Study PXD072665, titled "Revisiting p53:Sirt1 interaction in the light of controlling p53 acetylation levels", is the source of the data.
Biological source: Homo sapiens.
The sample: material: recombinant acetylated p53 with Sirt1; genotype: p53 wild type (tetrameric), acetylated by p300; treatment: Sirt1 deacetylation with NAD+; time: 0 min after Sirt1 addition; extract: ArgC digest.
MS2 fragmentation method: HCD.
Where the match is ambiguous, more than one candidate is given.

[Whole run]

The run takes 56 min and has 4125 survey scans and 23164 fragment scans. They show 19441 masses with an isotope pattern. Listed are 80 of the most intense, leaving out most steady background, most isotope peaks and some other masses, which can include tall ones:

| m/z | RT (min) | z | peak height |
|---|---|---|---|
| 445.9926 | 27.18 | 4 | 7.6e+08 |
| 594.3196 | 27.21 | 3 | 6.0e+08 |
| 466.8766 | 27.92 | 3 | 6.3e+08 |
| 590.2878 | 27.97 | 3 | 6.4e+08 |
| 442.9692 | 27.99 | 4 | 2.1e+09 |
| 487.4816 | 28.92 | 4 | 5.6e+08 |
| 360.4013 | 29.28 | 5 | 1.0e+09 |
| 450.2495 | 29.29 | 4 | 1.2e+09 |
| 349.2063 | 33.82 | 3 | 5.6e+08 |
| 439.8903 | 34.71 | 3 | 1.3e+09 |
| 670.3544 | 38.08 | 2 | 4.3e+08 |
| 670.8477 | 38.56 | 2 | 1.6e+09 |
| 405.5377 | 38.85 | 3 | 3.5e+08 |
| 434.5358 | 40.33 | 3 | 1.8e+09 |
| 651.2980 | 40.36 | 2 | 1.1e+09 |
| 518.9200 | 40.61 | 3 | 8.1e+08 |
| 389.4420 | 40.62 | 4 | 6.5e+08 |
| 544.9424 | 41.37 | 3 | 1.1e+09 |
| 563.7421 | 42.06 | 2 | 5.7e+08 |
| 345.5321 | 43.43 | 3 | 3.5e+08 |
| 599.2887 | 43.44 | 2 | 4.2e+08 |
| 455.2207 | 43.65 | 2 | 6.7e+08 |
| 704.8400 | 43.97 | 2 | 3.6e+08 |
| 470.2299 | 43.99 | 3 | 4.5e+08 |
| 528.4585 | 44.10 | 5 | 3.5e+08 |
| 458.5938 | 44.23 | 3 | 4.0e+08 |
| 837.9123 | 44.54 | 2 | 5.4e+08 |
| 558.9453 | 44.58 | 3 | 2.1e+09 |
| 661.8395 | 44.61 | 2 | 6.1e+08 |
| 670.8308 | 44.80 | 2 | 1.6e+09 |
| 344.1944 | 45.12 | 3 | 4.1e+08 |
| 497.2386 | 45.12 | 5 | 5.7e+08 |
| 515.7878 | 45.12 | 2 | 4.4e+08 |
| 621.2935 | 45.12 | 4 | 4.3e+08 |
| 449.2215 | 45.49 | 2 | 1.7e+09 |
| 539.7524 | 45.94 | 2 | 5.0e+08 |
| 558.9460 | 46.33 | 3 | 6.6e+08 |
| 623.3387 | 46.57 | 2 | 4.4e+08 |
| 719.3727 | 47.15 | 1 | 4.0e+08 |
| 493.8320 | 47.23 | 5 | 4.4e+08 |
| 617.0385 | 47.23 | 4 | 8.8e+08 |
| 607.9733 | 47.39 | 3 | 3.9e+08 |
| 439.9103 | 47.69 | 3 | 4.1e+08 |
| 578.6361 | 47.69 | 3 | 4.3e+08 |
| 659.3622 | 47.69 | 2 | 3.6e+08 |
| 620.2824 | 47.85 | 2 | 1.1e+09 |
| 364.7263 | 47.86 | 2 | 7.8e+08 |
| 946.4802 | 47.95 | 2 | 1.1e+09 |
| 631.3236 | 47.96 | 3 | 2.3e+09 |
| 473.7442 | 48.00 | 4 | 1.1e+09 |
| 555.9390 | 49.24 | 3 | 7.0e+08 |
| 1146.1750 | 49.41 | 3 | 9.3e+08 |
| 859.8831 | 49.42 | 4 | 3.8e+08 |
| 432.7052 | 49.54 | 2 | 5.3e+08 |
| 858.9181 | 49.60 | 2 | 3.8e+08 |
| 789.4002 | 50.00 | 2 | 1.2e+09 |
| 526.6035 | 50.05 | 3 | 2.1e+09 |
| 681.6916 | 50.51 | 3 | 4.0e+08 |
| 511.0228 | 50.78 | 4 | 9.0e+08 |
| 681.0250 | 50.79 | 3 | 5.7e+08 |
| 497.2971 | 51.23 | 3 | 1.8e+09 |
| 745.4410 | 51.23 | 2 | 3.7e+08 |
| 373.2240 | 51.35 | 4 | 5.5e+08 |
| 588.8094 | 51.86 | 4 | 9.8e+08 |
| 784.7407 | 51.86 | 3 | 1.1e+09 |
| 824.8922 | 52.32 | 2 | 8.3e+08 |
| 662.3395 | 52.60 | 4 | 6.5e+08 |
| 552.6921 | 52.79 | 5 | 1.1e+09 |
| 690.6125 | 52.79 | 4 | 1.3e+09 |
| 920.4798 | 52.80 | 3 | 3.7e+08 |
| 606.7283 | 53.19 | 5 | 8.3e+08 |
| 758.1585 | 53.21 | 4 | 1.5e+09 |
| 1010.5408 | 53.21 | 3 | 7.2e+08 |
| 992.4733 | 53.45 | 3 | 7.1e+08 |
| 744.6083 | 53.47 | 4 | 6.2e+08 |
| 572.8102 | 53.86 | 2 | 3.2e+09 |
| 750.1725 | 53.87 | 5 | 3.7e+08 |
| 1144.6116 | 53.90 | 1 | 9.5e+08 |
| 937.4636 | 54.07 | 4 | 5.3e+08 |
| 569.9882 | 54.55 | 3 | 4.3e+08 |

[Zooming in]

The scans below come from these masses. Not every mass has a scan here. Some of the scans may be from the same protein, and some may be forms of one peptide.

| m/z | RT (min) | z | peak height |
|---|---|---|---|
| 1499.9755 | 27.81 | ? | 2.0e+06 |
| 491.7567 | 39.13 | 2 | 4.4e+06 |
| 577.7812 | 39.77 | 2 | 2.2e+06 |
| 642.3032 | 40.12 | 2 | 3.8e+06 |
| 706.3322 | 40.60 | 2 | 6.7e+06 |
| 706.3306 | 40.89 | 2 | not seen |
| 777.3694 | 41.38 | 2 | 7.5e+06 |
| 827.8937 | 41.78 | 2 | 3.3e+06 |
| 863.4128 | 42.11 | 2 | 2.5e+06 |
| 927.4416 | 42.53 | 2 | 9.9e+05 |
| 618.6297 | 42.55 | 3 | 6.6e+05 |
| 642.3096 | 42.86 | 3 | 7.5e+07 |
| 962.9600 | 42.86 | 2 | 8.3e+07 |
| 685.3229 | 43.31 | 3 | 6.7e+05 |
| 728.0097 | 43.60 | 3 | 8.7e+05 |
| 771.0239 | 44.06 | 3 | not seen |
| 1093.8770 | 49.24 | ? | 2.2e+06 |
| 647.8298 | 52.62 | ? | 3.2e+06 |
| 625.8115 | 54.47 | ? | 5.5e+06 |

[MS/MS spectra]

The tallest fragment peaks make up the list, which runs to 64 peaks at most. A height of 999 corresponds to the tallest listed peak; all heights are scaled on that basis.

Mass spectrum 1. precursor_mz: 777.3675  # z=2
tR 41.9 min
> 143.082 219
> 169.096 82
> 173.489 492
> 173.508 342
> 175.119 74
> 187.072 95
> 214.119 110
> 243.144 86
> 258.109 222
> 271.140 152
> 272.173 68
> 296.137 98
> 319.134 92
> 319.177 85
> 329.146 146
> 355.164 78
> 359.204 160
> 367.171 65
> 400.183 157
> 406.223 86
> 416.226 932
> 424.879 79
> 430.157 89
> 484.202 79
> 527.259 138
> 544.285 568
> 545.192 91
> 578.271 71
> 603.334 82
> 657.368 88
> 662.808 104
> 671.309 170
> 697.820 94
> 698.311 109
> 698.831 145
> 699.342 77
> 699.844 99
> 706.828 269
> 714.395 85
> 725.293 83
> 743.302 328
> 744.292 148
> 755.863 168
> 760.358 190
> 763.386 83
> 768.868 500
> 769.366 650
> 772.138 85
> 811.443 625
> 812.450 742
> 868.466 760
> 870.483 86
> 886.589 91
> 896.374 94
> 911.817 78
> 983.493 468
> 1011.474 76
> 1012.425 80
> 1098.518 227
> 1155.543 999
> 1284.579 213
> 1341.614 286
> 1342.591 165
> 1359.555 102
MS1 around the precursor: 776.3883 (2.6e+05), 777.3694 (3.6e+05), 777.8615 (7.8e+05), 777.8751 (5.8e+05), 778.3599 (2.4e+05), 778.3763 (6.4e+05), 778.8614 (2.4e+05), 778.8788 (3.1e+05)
Interpreted peaks: y4 at 416.226, y9 at 868.466, y8 at 811.443, y5 at 544.285, b9 at 743.302, int. AGE at 258.109, b2 at 143.082, y3 at 359.204, b5 at 400.183, b4 at 271.140, int. AAGE at 329.146, y5-NH3 at 527.259, b3 at 214.119, y15-NH3 2+ at 697.820, y6 at 657.368, a4 at 243.144, y8 2+ at 406.223, y7 at 714.395, b9-H2O at 725.293, y1 at 175.119
Ranked matches: {"AAAGEGDNGPGLQGPSR": "highly likely", "AAAGEGNDGPGLQGPSR": "less likely"}

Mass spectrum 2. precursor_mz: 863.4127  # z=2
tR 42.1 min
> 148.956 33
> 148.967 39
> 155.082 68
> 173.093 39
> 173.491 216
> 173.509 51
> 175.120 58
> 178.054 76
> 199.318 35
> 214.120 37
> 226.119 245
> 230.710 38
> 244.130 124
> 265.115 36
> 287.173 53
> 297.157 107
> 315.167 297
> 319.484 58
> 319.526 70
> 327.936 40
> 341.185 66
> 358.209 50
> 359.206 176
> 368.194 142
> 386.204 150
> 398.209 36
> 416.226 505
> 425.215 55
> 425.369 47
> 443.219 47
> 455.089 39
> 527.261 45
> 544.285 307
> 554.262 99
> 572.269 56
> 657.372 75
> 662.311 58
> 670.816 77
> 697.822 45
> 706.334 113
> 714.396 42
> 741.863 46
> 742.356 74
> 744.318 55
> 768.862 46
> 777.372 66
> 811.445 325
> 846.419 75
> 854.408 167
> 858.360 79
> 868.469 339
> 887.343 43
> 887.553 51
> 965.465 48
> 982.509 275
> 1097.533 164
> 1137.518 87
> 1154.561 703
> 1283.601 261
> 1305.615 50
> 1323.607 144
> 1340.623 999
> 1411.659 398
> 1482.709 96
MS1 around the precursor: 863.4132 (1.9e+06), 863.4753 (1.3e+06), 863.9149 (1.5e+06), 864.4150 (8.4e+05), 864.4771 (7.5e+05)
Compared with scan 1, the neutral mass is about 172.09 Da heavier. Shared peaks include that scan's y1, y3, y4, y5, y6, y7, y8 and y9. Moved by the same mass: that scan's b2 to 315.167 (b4 here), b3 to 386.204 (b5 here), b5 to 572.269 (b7 here).
Interpreted peaks: y14 at 1340.623, y12 at 1154.561, y4 at 416.226, y15 at 1411.659, y9 at 868.469, y8 at 811.445, y5 at 544.285, b4 at 315.167, y10 at 982.509, y13 at 1283.601, b3-H2O at 226.119, y3 at 359.206, prec-H2O 2+ at 854.408, y11 at 1097.533, b5 at 386.204, y14-NH3 at 1323.607, b5-H2O at 368.194, b3 at 244.130, y15 2+ at 706.334, b4-H2O at 297.157, b7-H2O at 554.262, y16 at 1482.709, b10 at 858.360, y14 2+ at 670.816, y6 at 657.372, b2-H2O at 155.082, y17 2+ at 777.372, y1 at 175.120, b7 at 572.269, b6-H2O at 425.215, b9 at 744.318, a4 at 287.173, a5 at 358.209, y17-NH3 2+ at 768.862, y15-NH3 2+ at 697.822, y5-NH3 at 527.261, y7 at 714.396, b2 at 173.093, int. AAA at 214.120
Ranked matches: {"ATAAAGEGDNGPGLQGPSR": "almost certain"}

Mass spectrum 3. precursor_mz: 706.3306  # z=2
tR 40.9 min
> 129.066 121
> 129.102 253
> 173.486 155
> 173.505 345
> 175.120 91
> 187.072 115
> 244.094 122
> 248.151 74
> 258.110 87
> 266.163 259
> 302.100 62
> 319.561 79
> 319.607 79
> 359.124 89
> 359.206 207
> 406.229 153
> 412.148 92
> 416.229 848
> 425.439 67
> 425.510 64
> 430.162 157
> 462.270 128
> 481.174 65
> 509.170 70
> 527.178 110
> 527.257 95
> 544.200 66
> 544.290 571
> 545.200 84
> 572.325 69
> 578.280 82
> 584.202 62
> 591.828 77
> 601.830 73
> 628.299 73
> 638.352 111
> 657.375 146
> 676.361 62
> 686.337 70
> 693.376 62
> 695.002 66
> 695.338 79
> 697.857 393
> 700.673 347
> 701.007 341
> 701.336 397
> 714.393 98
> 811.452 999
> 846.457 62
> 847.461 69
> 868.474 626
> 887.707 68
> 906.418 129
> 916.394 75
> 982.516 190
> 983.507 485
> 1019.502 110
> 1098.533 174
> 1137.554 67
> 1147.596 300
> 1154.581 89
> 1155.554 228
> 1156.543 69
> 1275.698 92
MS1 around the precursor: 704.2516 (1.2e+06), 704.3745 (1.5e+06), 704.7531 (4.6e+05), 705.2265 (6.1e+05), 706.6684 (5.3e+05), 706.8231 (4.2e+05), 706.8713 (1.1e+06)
Relative to scan 1, this peptide measures about 142.07 Da lighter. The peaks in common include scan 1's y3, y4, y5, y6, y7, y8, y8 2+ and y9. Shifted by that mass: that scan's b4 to 129.066 (b2 here), b5 to 258.110 (b3 here).
Interpreted peaks: y8 at 811.452, y4 at 416.229, y9 at 868.474, y5 at 544.290, y3 at 359.206, y10 at 982.516, b5 at 430.162, y8 2+ at 406.229, y6 at 657.375, int. GEG at 244.094, b2 at 129.066, int. GE at 187.072, b6-NH3 at 527.178, y7 at 714.393, y5-NH3 at 527.257, b5-H2O at 412.148, y1 at 175.120, int. GEGD at 359.124, y12 at 1154.581, b3 at 258.110, y12-NH3 at 1137.554, b6 at 544.200, b7-NH3 at 584.202, int. EGD at 302.100
Ranked matches: {"AGEGDNGPGLQGPSR": "almost certain"}

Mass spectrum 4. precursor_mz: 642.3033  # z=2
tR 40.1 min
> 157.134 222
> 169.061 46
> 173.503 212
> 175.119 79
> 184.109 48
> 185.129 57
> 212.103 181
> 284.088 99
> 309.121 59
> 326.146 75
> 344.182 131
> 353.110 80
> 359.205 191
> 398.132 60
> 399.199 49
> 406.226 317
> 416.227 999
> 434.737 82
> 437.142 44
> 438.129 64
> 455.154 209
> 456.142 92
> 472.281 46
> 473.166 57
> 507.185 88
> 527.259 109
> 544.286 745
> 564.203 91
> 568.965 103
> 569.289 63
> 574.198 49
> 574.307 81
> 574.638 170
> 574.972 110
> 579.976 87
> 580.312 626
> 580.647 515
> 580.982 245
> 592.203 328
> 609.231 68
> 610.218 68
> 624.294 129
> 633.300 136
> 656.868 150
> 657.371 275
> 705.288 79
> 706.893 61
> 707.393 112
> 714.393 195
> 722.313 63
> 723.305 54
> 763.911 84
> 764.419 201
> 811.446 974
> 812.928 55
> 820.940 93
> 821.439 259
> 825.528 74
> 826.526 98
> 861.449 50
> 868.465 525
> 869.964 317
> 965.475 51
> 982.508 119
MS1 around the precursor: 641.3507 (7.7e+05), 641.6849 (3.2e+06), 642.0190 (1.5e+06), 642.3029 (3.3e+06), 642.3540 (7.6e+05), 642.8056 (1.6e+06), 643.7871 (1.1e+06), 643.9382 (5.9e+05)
Against scan 3, the neutral mass is about 128.05 Da lighter. Recurring here: that scan's y4, y5, y6, y7, y8, y8 2+, y9 and y10.
Interpreted peaks: y4 at 416.227, y8 at 811.446, y5 at 544.286, y9 at 868.465, y8 2+ at 406.226, y6 at 657.371, b5-H2O at 455.154, y7 at 714.393, y3 at 359.205, int. GPG at 212.103, prec-H2O 2+ at 633.300, y10 at 982.508, y5-NH3 at 527.259, b3-H2O at 284.088, b5-NH3 at 456.142, y9 2+ at 434.737, y1 at 175.119, int. NGPG at 326.146, b7-H2O at 609.231, b7-NH3 at 610.218, b8-H2O at 722.313, b4-H2O at 398.132, b5 at 473.166, y10-NH3 at 965.475, y4-NH3 at 399.199, b2-H2O at 169.061
Ranked matches: {"EGDNGPGLQGPSR": "almost certain"}

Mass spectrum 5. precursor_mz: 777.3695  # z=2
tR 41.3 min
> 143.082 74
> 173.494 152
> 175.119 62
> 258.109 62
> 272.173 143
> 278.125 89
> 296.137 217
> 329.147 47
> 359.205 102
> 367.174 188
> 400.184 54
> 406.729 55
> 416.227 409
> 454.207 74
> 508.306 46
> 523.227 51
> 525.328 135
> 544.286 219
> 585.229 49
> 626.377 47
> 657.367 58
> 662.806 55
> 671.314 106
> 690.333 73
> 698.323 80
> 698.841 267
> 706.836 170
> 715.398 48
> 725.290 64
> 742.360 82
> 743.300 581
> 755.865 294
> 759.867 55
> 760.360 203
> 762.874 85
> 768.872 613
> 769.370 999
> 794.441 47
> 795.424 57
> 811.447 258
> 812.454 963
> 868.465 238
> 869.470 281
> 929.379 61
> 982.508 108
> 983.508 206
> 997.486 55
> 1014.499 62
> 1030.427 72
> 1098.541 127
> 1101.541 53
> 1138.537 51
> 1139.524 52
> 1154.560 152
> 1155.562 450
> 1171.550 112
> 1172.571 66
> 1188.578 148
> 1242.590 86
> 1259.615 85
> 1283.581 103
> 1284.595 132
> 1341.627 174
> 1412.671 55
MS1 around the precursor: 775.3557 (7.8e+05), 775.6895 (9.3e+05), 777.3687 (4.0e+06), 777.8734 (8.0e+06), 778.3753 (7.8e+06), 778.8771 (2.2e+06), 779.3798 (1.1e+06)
The same precursor as scan 1. Shared peaks include that scan's b9, y1, y3, y4, y5, y6, y8 and y9.
Interpreted peaks: b9 at 743.300, y4 at 416.227, y8 at 811.447, y9 at 868.465, y5 at 544.286, y12 at 1154.560, y10 at 982.508, y3 at 359.205, b2 at 143.082, b9-H2O at 725.290, y1 at 175.119, int. AGE at 258.109, y6 at 657.367, b5 at 400.184, int. AAGE at 329.147
Ranked matches: {"AAAGEGDNGPGLQGPSR": "almost certain"}

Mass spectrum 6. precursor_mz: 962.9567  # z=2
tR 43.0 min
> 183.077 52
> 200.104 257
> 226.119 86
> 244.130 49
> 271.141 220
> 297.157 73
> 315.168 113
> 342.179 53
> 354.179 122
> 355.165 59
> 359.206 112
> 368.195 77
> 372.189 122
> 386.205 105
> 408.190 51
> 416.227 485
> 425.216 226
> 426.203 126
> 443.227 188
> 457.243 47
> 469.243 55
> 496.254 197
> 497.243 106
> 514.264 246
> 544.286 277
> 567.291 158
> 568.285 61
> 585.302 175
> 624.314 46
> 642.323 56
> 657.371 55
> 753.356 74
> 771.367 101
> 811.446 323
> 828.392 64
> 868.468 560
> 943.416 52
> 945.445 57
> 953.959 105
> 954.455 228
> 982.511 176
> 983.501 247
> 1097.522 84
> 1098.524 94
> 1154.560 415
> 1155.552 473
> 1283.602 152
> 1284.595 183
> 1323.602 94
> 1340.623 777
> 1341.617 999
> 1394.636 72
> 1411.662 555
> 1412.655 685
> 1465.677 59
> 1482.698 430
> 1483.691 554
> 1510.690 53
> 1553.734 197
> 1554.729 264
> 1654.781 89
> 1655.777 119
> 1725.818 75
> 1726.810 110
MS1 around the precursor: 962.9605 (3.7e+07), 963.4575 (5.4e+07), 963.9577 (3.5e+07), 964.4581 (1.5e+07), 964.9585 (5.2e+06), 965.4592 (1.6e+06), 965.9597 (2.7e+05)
Relative to scan 2, the neutral mass is about 199.09 Da heavier. Shared peaks include that scan's y8, y9, y10, y12, y13, y14, y15 and y16. Moved by the same mass: scan 2's b2 to 372.189 (b4 here), b3 to 443.227 (b5 here), b4 to 514.264 (b6 here), b5 to 585.302 (b7 here), b7 to 771.367 (b9 here).
Interpreted peaks: y14 isotope at 1341.617, y14 at 1340.623, y15 isotope at 1412.655, y9 at 868.468, y15 at 1411.662, y16 isotope at 1483.691, y4 at 416.227, y16 at 1482.698, y12 at 1154.560, y8 at 811.446, y5 at 544.286, y17 isotope at 1554.729, b2 at 200.104, b6 at 514.264, prec-NH3 2+ at 954.455, b5-H2O at 425.216, b3 at 271.141, b6-H2O at 496.254, y17 at 1553.734, b5 at 443.227, y13 isotope at 1284.595, y10 at 982.511, b7 at 585.302, b7-H2O at 567.291, y13 at 1283.602, b5-NH3 at 426.203, b4 at 372.189, b4-H2O at 354.179, y18 isotope at 1655.777, int. ATAA at 315.168, y3 at 359.206, y19 isotope at 1726.810, prec-H2O 2+ at 953.959, b9 at 771.367, y14-NH3 at 1323.602, y18 at 1654.781, int. ATA-H2O at 226.119, y19 at 1725.818, b9-H2O at 753.356, y15-NH3 at 1394.636, b10 at 828.392, b4-NH3 at 355.165, y16-NH3 at 1465.677, b8 at 642.323, y6 at 657.371, y3-NH3 at 342.179, b2-NH3 at 183.077, b11 at 943.416, int. ATA at 244.130, b8-H2O at 624.314
Ranked matches: {"AQATAAAGEGDNGPGLQGPSR": "almost certain"}

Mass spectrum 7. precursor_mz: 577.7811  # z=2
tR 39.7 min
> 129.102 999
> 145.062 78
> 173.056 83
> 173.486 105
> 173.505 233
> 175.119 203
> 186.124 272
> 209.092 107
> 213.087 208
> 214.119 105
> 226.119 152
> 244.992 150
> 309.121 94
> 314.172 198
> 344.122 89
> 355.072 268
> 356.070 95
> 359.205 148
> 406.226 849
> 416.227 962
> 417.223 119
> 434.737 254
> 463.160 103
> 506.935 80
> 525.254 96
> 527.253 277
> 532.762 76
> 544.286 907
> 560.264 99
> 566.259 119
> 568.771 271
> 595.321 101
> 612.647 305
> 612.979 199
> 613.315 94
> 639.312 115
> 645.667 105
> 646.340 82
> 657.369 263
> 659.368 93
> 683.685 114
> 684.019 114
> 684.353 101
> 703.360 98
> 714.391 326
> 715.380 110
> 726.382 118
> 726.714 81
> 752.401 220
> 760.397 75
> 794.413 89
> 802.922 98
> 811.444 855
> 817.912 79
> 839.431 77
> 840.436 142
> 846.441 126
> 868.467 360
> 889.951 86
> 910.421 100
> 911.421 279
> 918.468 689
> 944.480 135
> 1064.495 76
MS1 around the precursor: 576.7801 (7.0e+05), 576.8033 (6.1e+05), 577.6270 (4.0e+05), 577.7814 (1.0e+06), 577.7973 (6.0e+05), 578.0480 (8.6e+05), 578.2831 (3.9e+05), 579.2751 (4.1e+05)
Compared with scan 4, the neutral mass is about 129.04 Da lighter. The peaks in common include scan 4's y4, y5, y6, y7, y8, y8 2+, y9 and y9 2+. Shifted by that mass: scan 4's b5 to 344.122 (b4 here).
Interpreted peaks: y4 at 416.227, y5 at 544.286, y8 at 811.444, y8 2+ at 406.226, y9 at 868.467, y7 at 714.391, y5-NH3 at 527.253, y6 at 657.369, y9 2+ at 434.737, y1 at 175.119, y3 at 359.205, b4 at 344.122, y8-NH3 at 794.413, b2 at 173.056, a2 at 145.062
Ranked matches: {"GDNGPGLQGPSR": "almost certain"}

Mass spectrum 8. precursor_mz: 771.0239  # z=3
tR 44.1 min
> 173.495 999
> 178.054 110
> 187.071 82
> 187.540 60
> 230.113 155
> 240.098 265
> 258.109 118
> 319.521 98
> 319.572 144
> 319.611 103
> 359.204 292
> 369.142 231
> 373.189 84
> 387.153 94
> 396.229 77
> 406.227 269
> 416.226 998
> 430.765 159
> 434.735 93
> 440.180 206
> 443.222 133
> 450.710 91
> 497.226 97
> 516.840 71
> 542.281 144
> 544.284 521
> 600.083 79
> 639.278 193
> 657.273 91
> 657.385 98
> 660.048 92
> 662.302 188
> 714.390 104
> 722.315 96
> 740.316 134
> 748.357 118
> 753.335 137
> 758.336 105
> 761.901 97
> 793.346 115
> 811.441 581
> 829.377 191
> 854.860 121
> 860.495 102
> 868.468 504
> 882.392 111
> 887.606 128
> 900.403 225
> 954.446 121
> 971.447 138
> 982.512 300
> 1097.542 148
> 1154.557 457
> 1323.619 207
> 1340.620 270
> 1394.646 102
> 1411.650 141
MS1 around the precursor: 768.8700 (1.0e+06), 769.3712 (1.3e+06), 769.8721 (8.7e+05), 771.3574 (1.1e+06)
Relative to scan 6, this peptide measures about 386.15 Da heavier. The peaks in common include scan 6's y4, y5, y8, y9, y10, y12, y14 and y15. Moved by the same mass: scan 6's b4 to 758.336 (b7 here), b5 to 829.377 (b8 here), b6 to 900.403 (b9 here), b7 to 971.447 (b10 here).
Interpreted peaks: y4 at 416.226, y8 at 811.441, y5 at 544.284, y9 at 868.468, y12 at 1154.557, y10 at 982.512, y3 at 359.204, y14 at 1340.620, y8 2+ at 406.227, b2-H2O at 240.098, b3-H2O at 369.142, b9 at 900.403, y14-NH3 at 1323.619, b4-H2O at 440.180, b6-H2O at 639.278, b8 at 829.377, y14-NH3 2+ at 662.302, a2 at 230.113, y11 at 1097.542, y15 at 1411.650, b10 at 971.447, b7-H2O at 740.316, y21-NH3 2+ at 954.446, b2 at 258.109, b9-H2O at 882.392, b7 at 758.336, y7 at 714.390, y15-NH3 at 1394.646, b3 at 387.153, y9 2+ at 434.735, int. GE at 187.071
Ranked matches: {"EQEAQATAAAGEGDNGPGLQGPSR": "almost certain"}

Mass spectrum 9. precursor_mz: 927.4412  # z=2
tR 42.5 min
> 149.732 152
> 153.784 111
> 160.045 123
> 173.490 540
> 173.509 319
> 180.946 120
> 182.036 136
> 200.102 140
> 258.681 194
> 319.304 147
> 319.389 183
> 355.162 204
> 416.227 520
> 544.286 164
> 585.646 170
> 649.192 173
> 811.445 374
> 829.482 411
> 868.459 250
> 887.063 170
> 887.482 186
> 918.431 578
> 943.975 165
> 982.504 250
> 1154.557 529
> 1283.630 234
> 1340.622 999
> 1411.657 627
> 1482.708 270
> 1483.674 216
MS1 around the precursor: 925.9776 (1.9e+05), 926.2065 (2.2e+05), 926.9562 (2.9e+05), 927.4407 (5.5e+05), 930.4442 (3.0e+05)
Compared with scan 6, this peptide measures about 71.03 Da lighter. Shared peaks include that scan's y5, y8, y9, y10, y12, y14, y15 and y16.
Interpreted peaks: y14 at 1340.622, y15 at 1411.657, prec-H2O 2+ at 918.431, y12 at 1154.557, y4 at 416.227, y8 at 811.445, y16 at 1482.708, y9 at 868.459, y10 at 982.504, b4-NH3 at 355.162, y5 at 544.286, b2 at 200.102
Ranked matches: {"QATAAAGEGDNGPGLQGPSR": "almost certain"}

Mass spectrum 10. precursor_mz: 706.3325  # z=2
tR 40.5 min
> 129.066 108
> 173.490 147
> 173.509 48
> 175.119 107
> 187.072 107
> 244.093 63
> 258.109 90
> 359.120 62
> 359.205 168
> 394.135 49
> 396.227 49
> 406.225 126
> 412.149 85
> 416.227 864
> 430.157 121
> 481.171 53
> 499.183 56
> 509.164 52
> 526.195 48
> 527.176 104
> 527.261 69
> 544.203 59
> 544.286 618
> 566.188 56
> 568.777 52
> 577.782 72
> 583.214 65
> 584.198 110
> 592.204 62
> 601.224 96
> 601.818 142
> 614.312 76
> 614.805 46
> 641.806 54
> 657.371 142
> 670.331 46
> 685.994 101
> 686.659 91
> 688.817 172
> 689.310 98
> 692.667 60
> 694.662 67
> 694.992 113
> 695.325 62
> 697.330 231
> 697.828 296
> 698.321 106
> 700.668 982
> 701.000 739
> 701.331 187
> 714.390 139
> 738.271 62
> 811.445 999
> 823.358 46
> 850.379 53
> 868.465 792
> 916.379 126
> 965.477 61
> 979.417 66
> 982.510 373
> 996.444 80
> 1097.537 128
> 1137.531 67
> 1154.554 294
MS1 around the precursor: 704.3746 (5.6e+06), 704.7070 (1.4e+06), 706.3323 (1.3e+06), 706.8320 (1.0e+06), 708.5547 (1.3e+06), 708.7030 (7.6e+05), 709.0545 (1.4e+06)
Same precursor as scan 3 and at about the same time. Recurring here: scan 3's y4, y5, y6, y7, y8, y8 2+, y9 and y10.
Interpreted peaks: y8 at 811.445, y4 at 416.227, y9 at 868.465, y5 at 544.286, y10 at 982.510, prec-NH3 2+ at 697.828, y12 at 1154.554, prec-H2O 2+ at 697.330, y3 at 359.205, y6 at 657.371, y7 at 714.390, y11 at 1097.537, y8 2+ at 406.225, b5 at 430.157, b7-NH3 at 584.198, b2 at 129.066, y1 at 175.119, int. GE at 187.072, b6-NH3 at 527.176, b7 at 601.224, b3 at 258.109, b5-H2O at 412.149, b11 at 996.444, y12 2+ at 577.782, y5-NH3 at 527.261, y12-NH3 at 1137.531, b11-NH3 at 979.417, b7-H2O at 583.214, int. GEG at 244.093, int. GEGD at 359.120, b9-NH3 at 738.271, y10-NH3 at 965.477, b6 at 544.203, b10-H2O at 850.379, y12-H2O 2+ at 568.777, int. PGLQ at 396.227, b6-H2O at 526.195
Ranked matches: {"AGEGDNGPGLQGPSR": "almost certain"}

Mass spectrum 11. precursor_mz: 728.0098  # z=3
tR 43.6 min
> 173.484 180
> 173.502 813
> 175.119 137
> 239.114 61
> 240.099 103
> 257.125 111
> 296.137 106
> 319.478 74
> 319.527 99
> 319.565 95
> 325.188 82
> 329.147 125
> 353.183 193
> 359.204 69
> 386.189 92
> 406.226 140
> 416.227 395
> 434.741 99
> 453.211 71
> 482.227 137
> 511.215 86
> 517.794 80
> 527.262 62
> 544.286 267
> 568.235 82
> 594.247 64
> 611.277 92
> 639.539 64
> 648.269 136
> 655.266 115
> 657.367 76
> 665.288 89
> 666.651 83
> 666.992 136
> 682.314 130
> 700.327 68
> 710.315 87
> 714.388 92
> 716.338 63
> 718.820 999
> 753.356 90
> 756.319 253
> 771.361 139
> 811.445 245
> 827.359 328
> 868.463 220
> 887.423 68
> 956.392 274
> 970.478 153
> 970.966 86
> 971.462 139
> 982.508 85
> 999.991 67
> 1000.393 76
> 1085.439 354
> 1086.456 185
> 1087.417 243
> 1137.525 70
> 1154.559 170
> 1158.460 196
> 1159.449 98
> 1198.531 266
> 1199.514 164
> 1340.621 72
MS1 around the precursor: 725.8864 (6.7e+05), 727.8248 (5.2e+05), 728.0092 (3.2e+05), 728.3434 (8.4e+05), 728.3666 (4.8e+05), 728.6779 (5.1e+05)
Relative to scan 8, the neutral mass is about 129.04 Da lighter. Shared peaks include that scan's y7, y8, y8 2+, y9, y9 2+, y10, y12 and y14. Shifted by that mass: scan 8's b8 to 700.327 (b7 here), b9 to 771.361 (b8 here).
Interpreted peaks: y4 at 416.227, y5 at 544.286, y8 at 811.445, y9 at 868.463, y12 at 1154.559, y8 2+ at 406.226, b8 at 771.361, y1 at 175.119, b7-H2O at 682.314, b3 at 329.147, b2-H2O at 240.099, y9 2+ at 434.741, b6-H2O at 611.277, y7 at 714.388, b8-H2O at 753.356, b5-NH3 at 511.215, y10 at 982.508, int. GPGL at 325.188, y6 at 657.367, y14 at 1340.621, y12-NH3 at 1137.525, y3 at 359.204, b7 at 700.327, y5-NH3 at 527.262
Ranked matches: {"QEAQATAAAGEGDNGPGLQGPSR": "almost certain"}

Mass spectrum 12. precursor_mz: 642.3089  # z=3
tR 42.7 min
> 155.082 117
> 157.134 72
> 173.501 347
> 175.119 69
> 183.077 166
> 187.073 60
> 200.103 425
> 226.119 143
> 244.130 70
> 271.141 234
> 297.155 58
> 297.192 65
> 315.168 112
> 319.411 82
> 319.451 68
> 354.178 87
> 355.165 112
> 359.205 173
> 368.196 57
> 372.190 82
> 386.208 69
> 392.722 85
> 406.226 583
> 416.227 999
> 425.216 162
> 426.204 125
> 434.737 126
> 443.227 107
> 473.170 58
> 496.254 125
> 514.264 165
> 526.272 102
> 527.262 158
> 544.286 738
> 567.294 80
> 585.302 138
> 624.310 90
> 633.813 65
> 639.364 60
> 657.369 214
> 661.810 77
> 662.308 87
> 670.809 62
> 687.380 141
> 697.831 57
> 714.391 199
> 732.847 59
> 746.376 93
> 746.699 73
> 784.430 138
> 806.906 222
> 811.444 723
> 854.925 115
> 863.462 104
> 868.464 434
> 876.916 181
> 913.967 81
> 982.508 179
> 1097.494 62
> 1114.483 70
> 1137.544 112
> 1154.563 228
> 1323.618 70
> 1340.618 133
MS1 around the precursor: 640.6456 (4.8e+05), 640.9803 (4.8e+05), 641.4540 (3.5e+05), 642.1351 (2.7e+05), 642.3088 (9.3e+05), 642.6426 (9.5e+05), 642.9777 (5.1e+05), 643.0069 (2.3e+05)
The same neutral mass as scan 6, in a different charge state and at about the same time. Shared peaks include that scan's y4, y5, y6, y8, y9, y10, y12 and y14.
Interpreted peaks: y4 at 416.227, y5 at 544.286, y8 at 811.444, y8 2+ at 406.226, y9 at 868.464, b2 at 200.103, b3 at 271.141, y12 at 1154.563, y6 at 657.369, y7 at 714.391, y10 at 982.508, y3 at 359.205, b2-NH3 at 183.077, b6 at 514.264, b5-H2O at 425.216, y5-NH3 at 527.262, int. ATA-H2O at 226.119, b7 at 585.302, y14 at 1340.618, y9 2+ at 434.737, b6-H2O at 496.254, b5-NH3 at 426.204, int. GP at 155.082, int. ATAA at 315.168, y12-NH3 at 1137.544, b4-NH3 at 355.165, b5 at 443.227, y5-H2O at 526.272, b8-H2O at 624.310, b4-H2O at 354.178, y14-NH3 2+ at 662.308, b4 at 372.190, b7-H2O at 567.294, y14-H2O 2+ at 661.810, b13 at 1114.483, int. ATA at 244.130, y1 at 175.119, y14 2+ at 670.809, y6-H2O at 639.364, int. GE at 187.073, y16-H2O 2+ at 732.847
Ranked matches: {"AQATAAAGEGDNGPGLQGPSR": "almost certain"}

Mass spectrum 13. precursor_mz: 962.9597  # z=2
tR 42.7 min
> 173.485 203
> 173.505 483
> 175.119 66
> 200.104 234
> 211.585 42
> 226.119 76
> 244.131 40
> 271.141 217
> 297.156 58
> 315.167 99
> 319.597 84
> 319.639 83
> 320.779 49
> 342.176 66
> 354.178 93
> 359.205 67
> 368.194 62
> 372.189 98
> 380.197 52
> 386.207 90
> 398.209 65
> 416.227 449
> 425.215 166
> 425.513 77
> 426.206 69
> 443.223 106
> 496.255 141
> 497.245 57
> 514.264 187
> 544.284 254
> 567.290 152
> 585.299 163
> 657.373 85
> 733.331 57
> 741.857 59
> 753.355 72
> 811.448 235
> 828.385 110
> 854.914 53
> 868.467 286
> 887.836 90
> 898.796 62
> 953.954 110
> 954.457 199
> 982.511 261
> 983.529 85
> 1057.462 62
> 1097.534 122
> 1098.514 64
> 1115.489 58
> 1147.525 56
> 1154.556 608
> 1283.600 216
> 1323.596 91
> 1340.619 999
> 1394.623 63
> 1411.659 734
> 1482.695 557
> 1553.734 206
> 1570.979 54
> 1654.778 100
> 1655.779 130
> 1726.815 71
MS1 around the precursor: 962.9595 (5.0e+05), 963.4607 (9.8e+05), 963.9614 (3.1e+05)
The same neutral mass as scan 12, in a different charge state and at about the same time. Recurring here: scan 12's y4, y5, y6, y8, y9, y10, y12 and y14.
Interpreted peaks: y14 at 1340.619, y15 at 1411.659, y12 at 1154.556, y16 at 1482.695, y4 at 416.227, y9 at 868.467, y10 at 982.511, y5 at 544.284, y8 at 811.448, b2 at 200.104, b3 at 271.141, y13 at 1283.600, y17 at 1553.734, prec-NH3 2+ at 954.457, b6 at 514.264, b5-H2O at 425.215, b7 at 585.299, b7-H2O at 567.290, b6-H2O at 496.255, y18 isotope at 1655.779, y11 at 1097.534, b10 at 828.385, prec-H2O 2+ at 953.954, b5 at 443.223, y18 at 1654.778, int. ATAA at 315.167, b4 at 372.189, b4-H2O at 354.178, y14-NH3 at 1323.596, y6 at 657.373, int. ATA-H2O at 226.119, b9-H2O at 753.355, b5-NH3 at 426.206, y3 at 359.205, y3-NH3 at 342.176, y1 at 175.119, y4-H2O at 398.209, y15-NH3 at 1394.623, b12 at 1057.462, y16 2+ at 741.857, y16-NH3 2+ at 733.331, int. ATA at 244.131
Ranked matches: {"AQATAAAGEGDNGPGLQGPSR": "almost certain"}

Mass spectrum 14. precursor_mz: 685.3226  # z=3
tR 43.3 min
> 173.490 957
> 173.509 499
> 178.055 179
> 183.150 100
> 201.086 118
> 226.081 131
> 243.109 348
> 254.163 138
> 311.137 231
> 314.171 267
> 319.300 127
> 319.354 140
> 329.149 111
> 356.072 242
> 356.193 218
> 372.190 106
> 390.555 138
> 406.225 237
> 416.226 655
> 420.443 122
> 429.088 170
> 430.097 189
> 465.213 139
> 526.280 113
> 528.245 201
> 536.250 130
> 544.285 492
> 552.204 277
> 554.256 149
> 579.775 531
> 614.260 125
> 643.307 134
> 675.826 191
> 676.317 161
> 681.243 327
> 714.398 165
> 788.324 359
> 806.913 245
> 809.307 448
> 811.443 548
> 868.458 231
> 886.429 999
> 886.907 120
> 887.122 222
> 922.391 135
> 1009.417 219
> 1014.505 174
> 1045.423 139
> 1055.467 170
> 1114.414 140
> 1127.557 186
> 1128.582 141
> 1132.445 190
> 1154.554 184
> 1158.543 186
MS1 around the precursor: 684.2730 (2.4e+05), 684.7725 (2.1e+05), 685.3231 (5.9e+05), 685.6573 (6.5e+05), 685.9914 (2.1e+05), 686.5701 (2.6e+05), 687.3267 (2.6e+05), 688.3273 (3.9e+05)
Relative to scan 11, this peptide measures about 128.06 Da lighter. The peaks in common include that scan's y4, y5, y7, y8, y8 2+, y9 and y12. Moved by the same mass: scan 11's b3 to 201.086 (b2 here), b8 to 643.307 (b7 here).
Interpreted peaks: y4 at 416.226, y8 at 811.443, y5 at 544.285, y8 2+ at 406.225, b3-H2O at 311.137, y9 at 868.458, int. GLQG at 356.193, y12 at 1154.554, y7 at 714.398, b6-H2O at 554.256, b7 at 643.307, b2 at 201.086, y5-H2O at 526.280, b3 at 329.149, int. AQAT at 372.190
Ranked matches: {"EAQATAAAGEGDNGPGLQGPSR": "highly likely"}

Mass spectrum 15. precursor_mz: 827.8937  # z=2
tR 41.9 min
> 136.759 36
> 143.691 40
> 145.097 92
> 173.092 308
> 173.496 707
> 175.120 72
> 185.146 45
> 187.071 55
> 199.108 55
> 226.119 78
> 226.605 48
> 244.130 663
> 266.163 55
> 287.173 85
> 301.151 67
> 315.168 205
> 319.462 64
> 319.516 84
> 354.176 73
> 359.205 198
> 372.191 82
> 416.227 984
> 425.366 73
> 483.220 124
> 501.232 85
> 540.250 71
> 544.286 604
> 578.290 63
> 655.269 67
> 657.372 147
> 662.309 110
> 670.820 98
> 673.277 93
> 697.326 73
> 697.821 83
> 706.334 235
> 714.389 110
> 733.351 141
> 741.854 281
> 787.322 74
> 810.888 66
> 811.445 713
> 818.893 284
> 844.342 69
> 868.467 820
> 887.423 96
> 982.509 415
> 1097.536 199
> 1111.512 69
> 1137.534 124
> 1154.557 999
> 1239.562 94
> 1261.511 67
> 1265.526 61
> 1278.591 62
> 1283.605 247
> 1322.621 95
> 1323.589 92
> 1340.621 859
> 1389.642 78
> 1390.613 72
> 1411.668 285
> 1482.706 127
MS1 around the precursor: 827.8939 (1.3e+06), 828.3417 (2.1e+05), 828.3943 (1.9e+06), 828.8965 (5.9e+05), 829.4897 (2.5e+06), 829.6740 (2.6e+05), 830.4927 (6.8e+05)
Compared with scan 2, this peptide measures about 71.04 Da lighter. Recurring here: scan 2's y11, y12, y13, y14, y14 2+, y15, y15 2+ and y16. Shifted by that mass: scan 2's b3 to 173.092 (b2 here), b4 to 244.130 (b3 here), b5 to 315.168 (b4 here), b7 to 501.232 (b6 here), b9 to 673.277 (b8 here).
Interpreted peaks: y12 at 1154.557, y4 at 416.227, y14 at 1340.621, y9 at 868.467, y8 at 811.445, b3 at 244.130, y5 at 544.286, y10 at 982.509, b2 at 173.092, y15 at 1411.668, prec-H2O 2+ at 818.893, y16 2+ at 741.854, y13 at 1283.605, y15 2+ at 706.334, b4 at 315.168, y11 at 1097.536, y3 at 359.205, y6 at 657.372, y16 at 1482.706, y12-NH3 at 1137.534, b6-H2O at 483.220, y14-NH3 2+ at 662.309, y7 at 714.389, y14 2+ at 670.820, y14-H2O at 1322.621, b14 at 1239.562, b8 at 673.277, y14-NH3 at 1323.589, a2 at 145.097, a4 at 287.173, b6 at 501.232, y15-NH3 2+ at 697.821, b5 at 372.191, b3-H2O at 226.119, b9 at 787.322, y15-H2O 2+ at 697.326, b5-H2O at 354.176, y1 at 175.120, b7-H2O at 540.250, b13 at 1111.512, b10 at 844.342, b8-H2O at 655.269, int. GE at 187.071
Ranked matches: {"TAAAGEGDNGPGLQGPSR": "almost certain"}

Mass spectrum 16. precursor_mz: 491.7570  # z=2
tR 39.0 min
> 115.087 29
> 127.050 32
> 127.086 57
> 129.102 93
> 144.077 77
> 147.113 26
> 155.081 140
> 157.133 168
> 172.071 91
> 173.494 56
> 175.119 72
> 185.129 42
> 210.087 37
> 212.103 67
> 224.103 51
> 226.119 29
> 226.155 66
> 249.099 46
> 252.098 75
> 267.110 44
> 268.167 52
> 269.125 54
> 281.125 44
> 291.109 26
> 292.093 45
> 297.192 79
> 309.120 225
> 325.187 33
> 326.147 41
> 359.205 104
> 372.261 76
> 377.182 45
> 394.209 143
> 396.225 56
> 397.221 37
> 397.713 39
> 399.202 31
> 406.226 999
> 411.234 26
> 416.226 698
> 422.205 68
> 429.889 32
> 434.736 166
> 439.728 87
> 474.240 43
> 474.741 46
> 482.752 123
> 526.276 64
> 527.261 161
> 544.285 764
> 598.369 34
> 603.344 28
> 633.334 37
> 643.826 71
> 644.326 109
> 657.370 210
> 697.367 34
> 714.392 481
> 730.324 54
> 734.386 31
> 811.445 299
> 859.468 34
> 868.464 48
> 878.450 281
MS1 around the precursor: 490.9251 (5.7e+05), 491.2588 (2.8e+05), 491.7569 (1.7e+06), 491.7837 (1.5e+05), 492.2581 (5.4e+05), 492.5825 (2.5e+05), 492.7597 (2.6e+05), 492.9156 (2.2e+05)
Compared with scan 7, the neutral mass is about 172.05 Da lighter. The peaks in common include scan 7's y4, y5, y6, y7, y8, y8 2+, y9 and y9 2+. Moved by the same mass: scan 7's b4 to 172.071 (b2 here).
Interpreted peaks: y8 2+ at 406.226, y5 at 544.285, y4 at 416.226, y7 at 714.392, y8 at 811.445, b4-NH3 at 309.120, y6 at 657.370, y9 2+ at 434.736, y5-NH3 at 527.261, int. GP at 155.081, prec-H2O 2+ at 482.752, y3 at 359.205, b2 at 172.071, a2 at 144.077, b3-NH3 at 252.098, y1 at 175.119, b5-NH3 at 422.205, int. GPG at 212.103, y5-H2O at 526.276, int. GP-CO at 127.086, int. PGLQ at 396.225, b3 at 269.125, int. PGL at 268.167, y9 at 868.464, b4 at 326.147, y8-NH3 2+ at 397.713, y8-H2O 2+ at 397.221, y7-NH3 at 697.367, int. GPGL at 325.187, y4-NH3 at 399.202
Ranked matches: {"NGPGLQGPSR": "almost certain"}

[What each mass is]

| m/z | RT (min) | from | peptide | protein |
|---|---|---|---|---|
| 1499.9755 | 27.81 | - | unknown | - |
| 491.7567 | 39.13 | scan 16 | NGPGLQGPSR | SIRT1 |
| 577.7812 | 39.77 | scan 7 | GDNGPGLQGPSR | SIRT1 |
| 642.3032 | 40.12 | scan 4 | EGDNGPGLQGPSR | SIRT1 |
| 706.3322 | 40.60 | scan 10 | AGEGDNGPGLQGPSR | SIRT1 |
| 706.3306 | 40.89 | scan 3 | AGEGDNGPGLQGPSR | SIRT1 |
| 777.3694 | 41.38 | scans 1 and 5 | AAAGEGDNGPGLQGPSR | SIRT1 |
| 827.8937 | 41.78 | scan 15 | TAAAGEGDNGPGLQGPSR | SIRT1 |
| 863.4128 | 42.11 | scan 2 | ATAAAGEGDNGPGLQGPSR | SIRT1 |
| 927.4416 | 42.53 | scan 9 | QATAAAGEGDNGPGLQGPSR | SIRT1 |
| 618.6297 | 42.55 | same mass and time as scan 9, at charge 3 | QATAAAGEGDNGPGLQGPSR | SIRT1 |
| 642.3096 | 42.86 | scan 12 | AQATAAAGEGDNGPGLQGPSR | SIRT1 |
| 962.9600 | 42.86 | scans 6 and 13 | AQATAAAGEGDNGPGLQGPSR | SIRT1 |
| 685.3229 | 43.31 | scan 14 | EAQATAAAGEGDNGPGLQGPSR | SIRT1 |
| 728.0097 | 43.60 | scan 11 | QEAQATAAAGEGDNGPGLQGPSR | SIRT1 |
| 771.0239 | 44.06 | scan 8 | EQEAQATAAAGEGDNGPGLQGPSR | SIRT1 |
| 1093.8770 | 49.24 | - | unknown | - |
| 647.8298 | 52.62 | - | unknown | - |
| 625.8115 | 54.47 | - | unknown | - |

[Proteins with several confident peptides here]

- Scans 1, 2, 3, 4, 5, 6, 7, 8, 9, 10, 11, 12, 13, 14, 15 and 16: 12 peptides of NAD-dependent protein deacetylase sirtuin-1 (SIRT1, Q96EB6). These scans cover residues 89-112 of its 747 residues.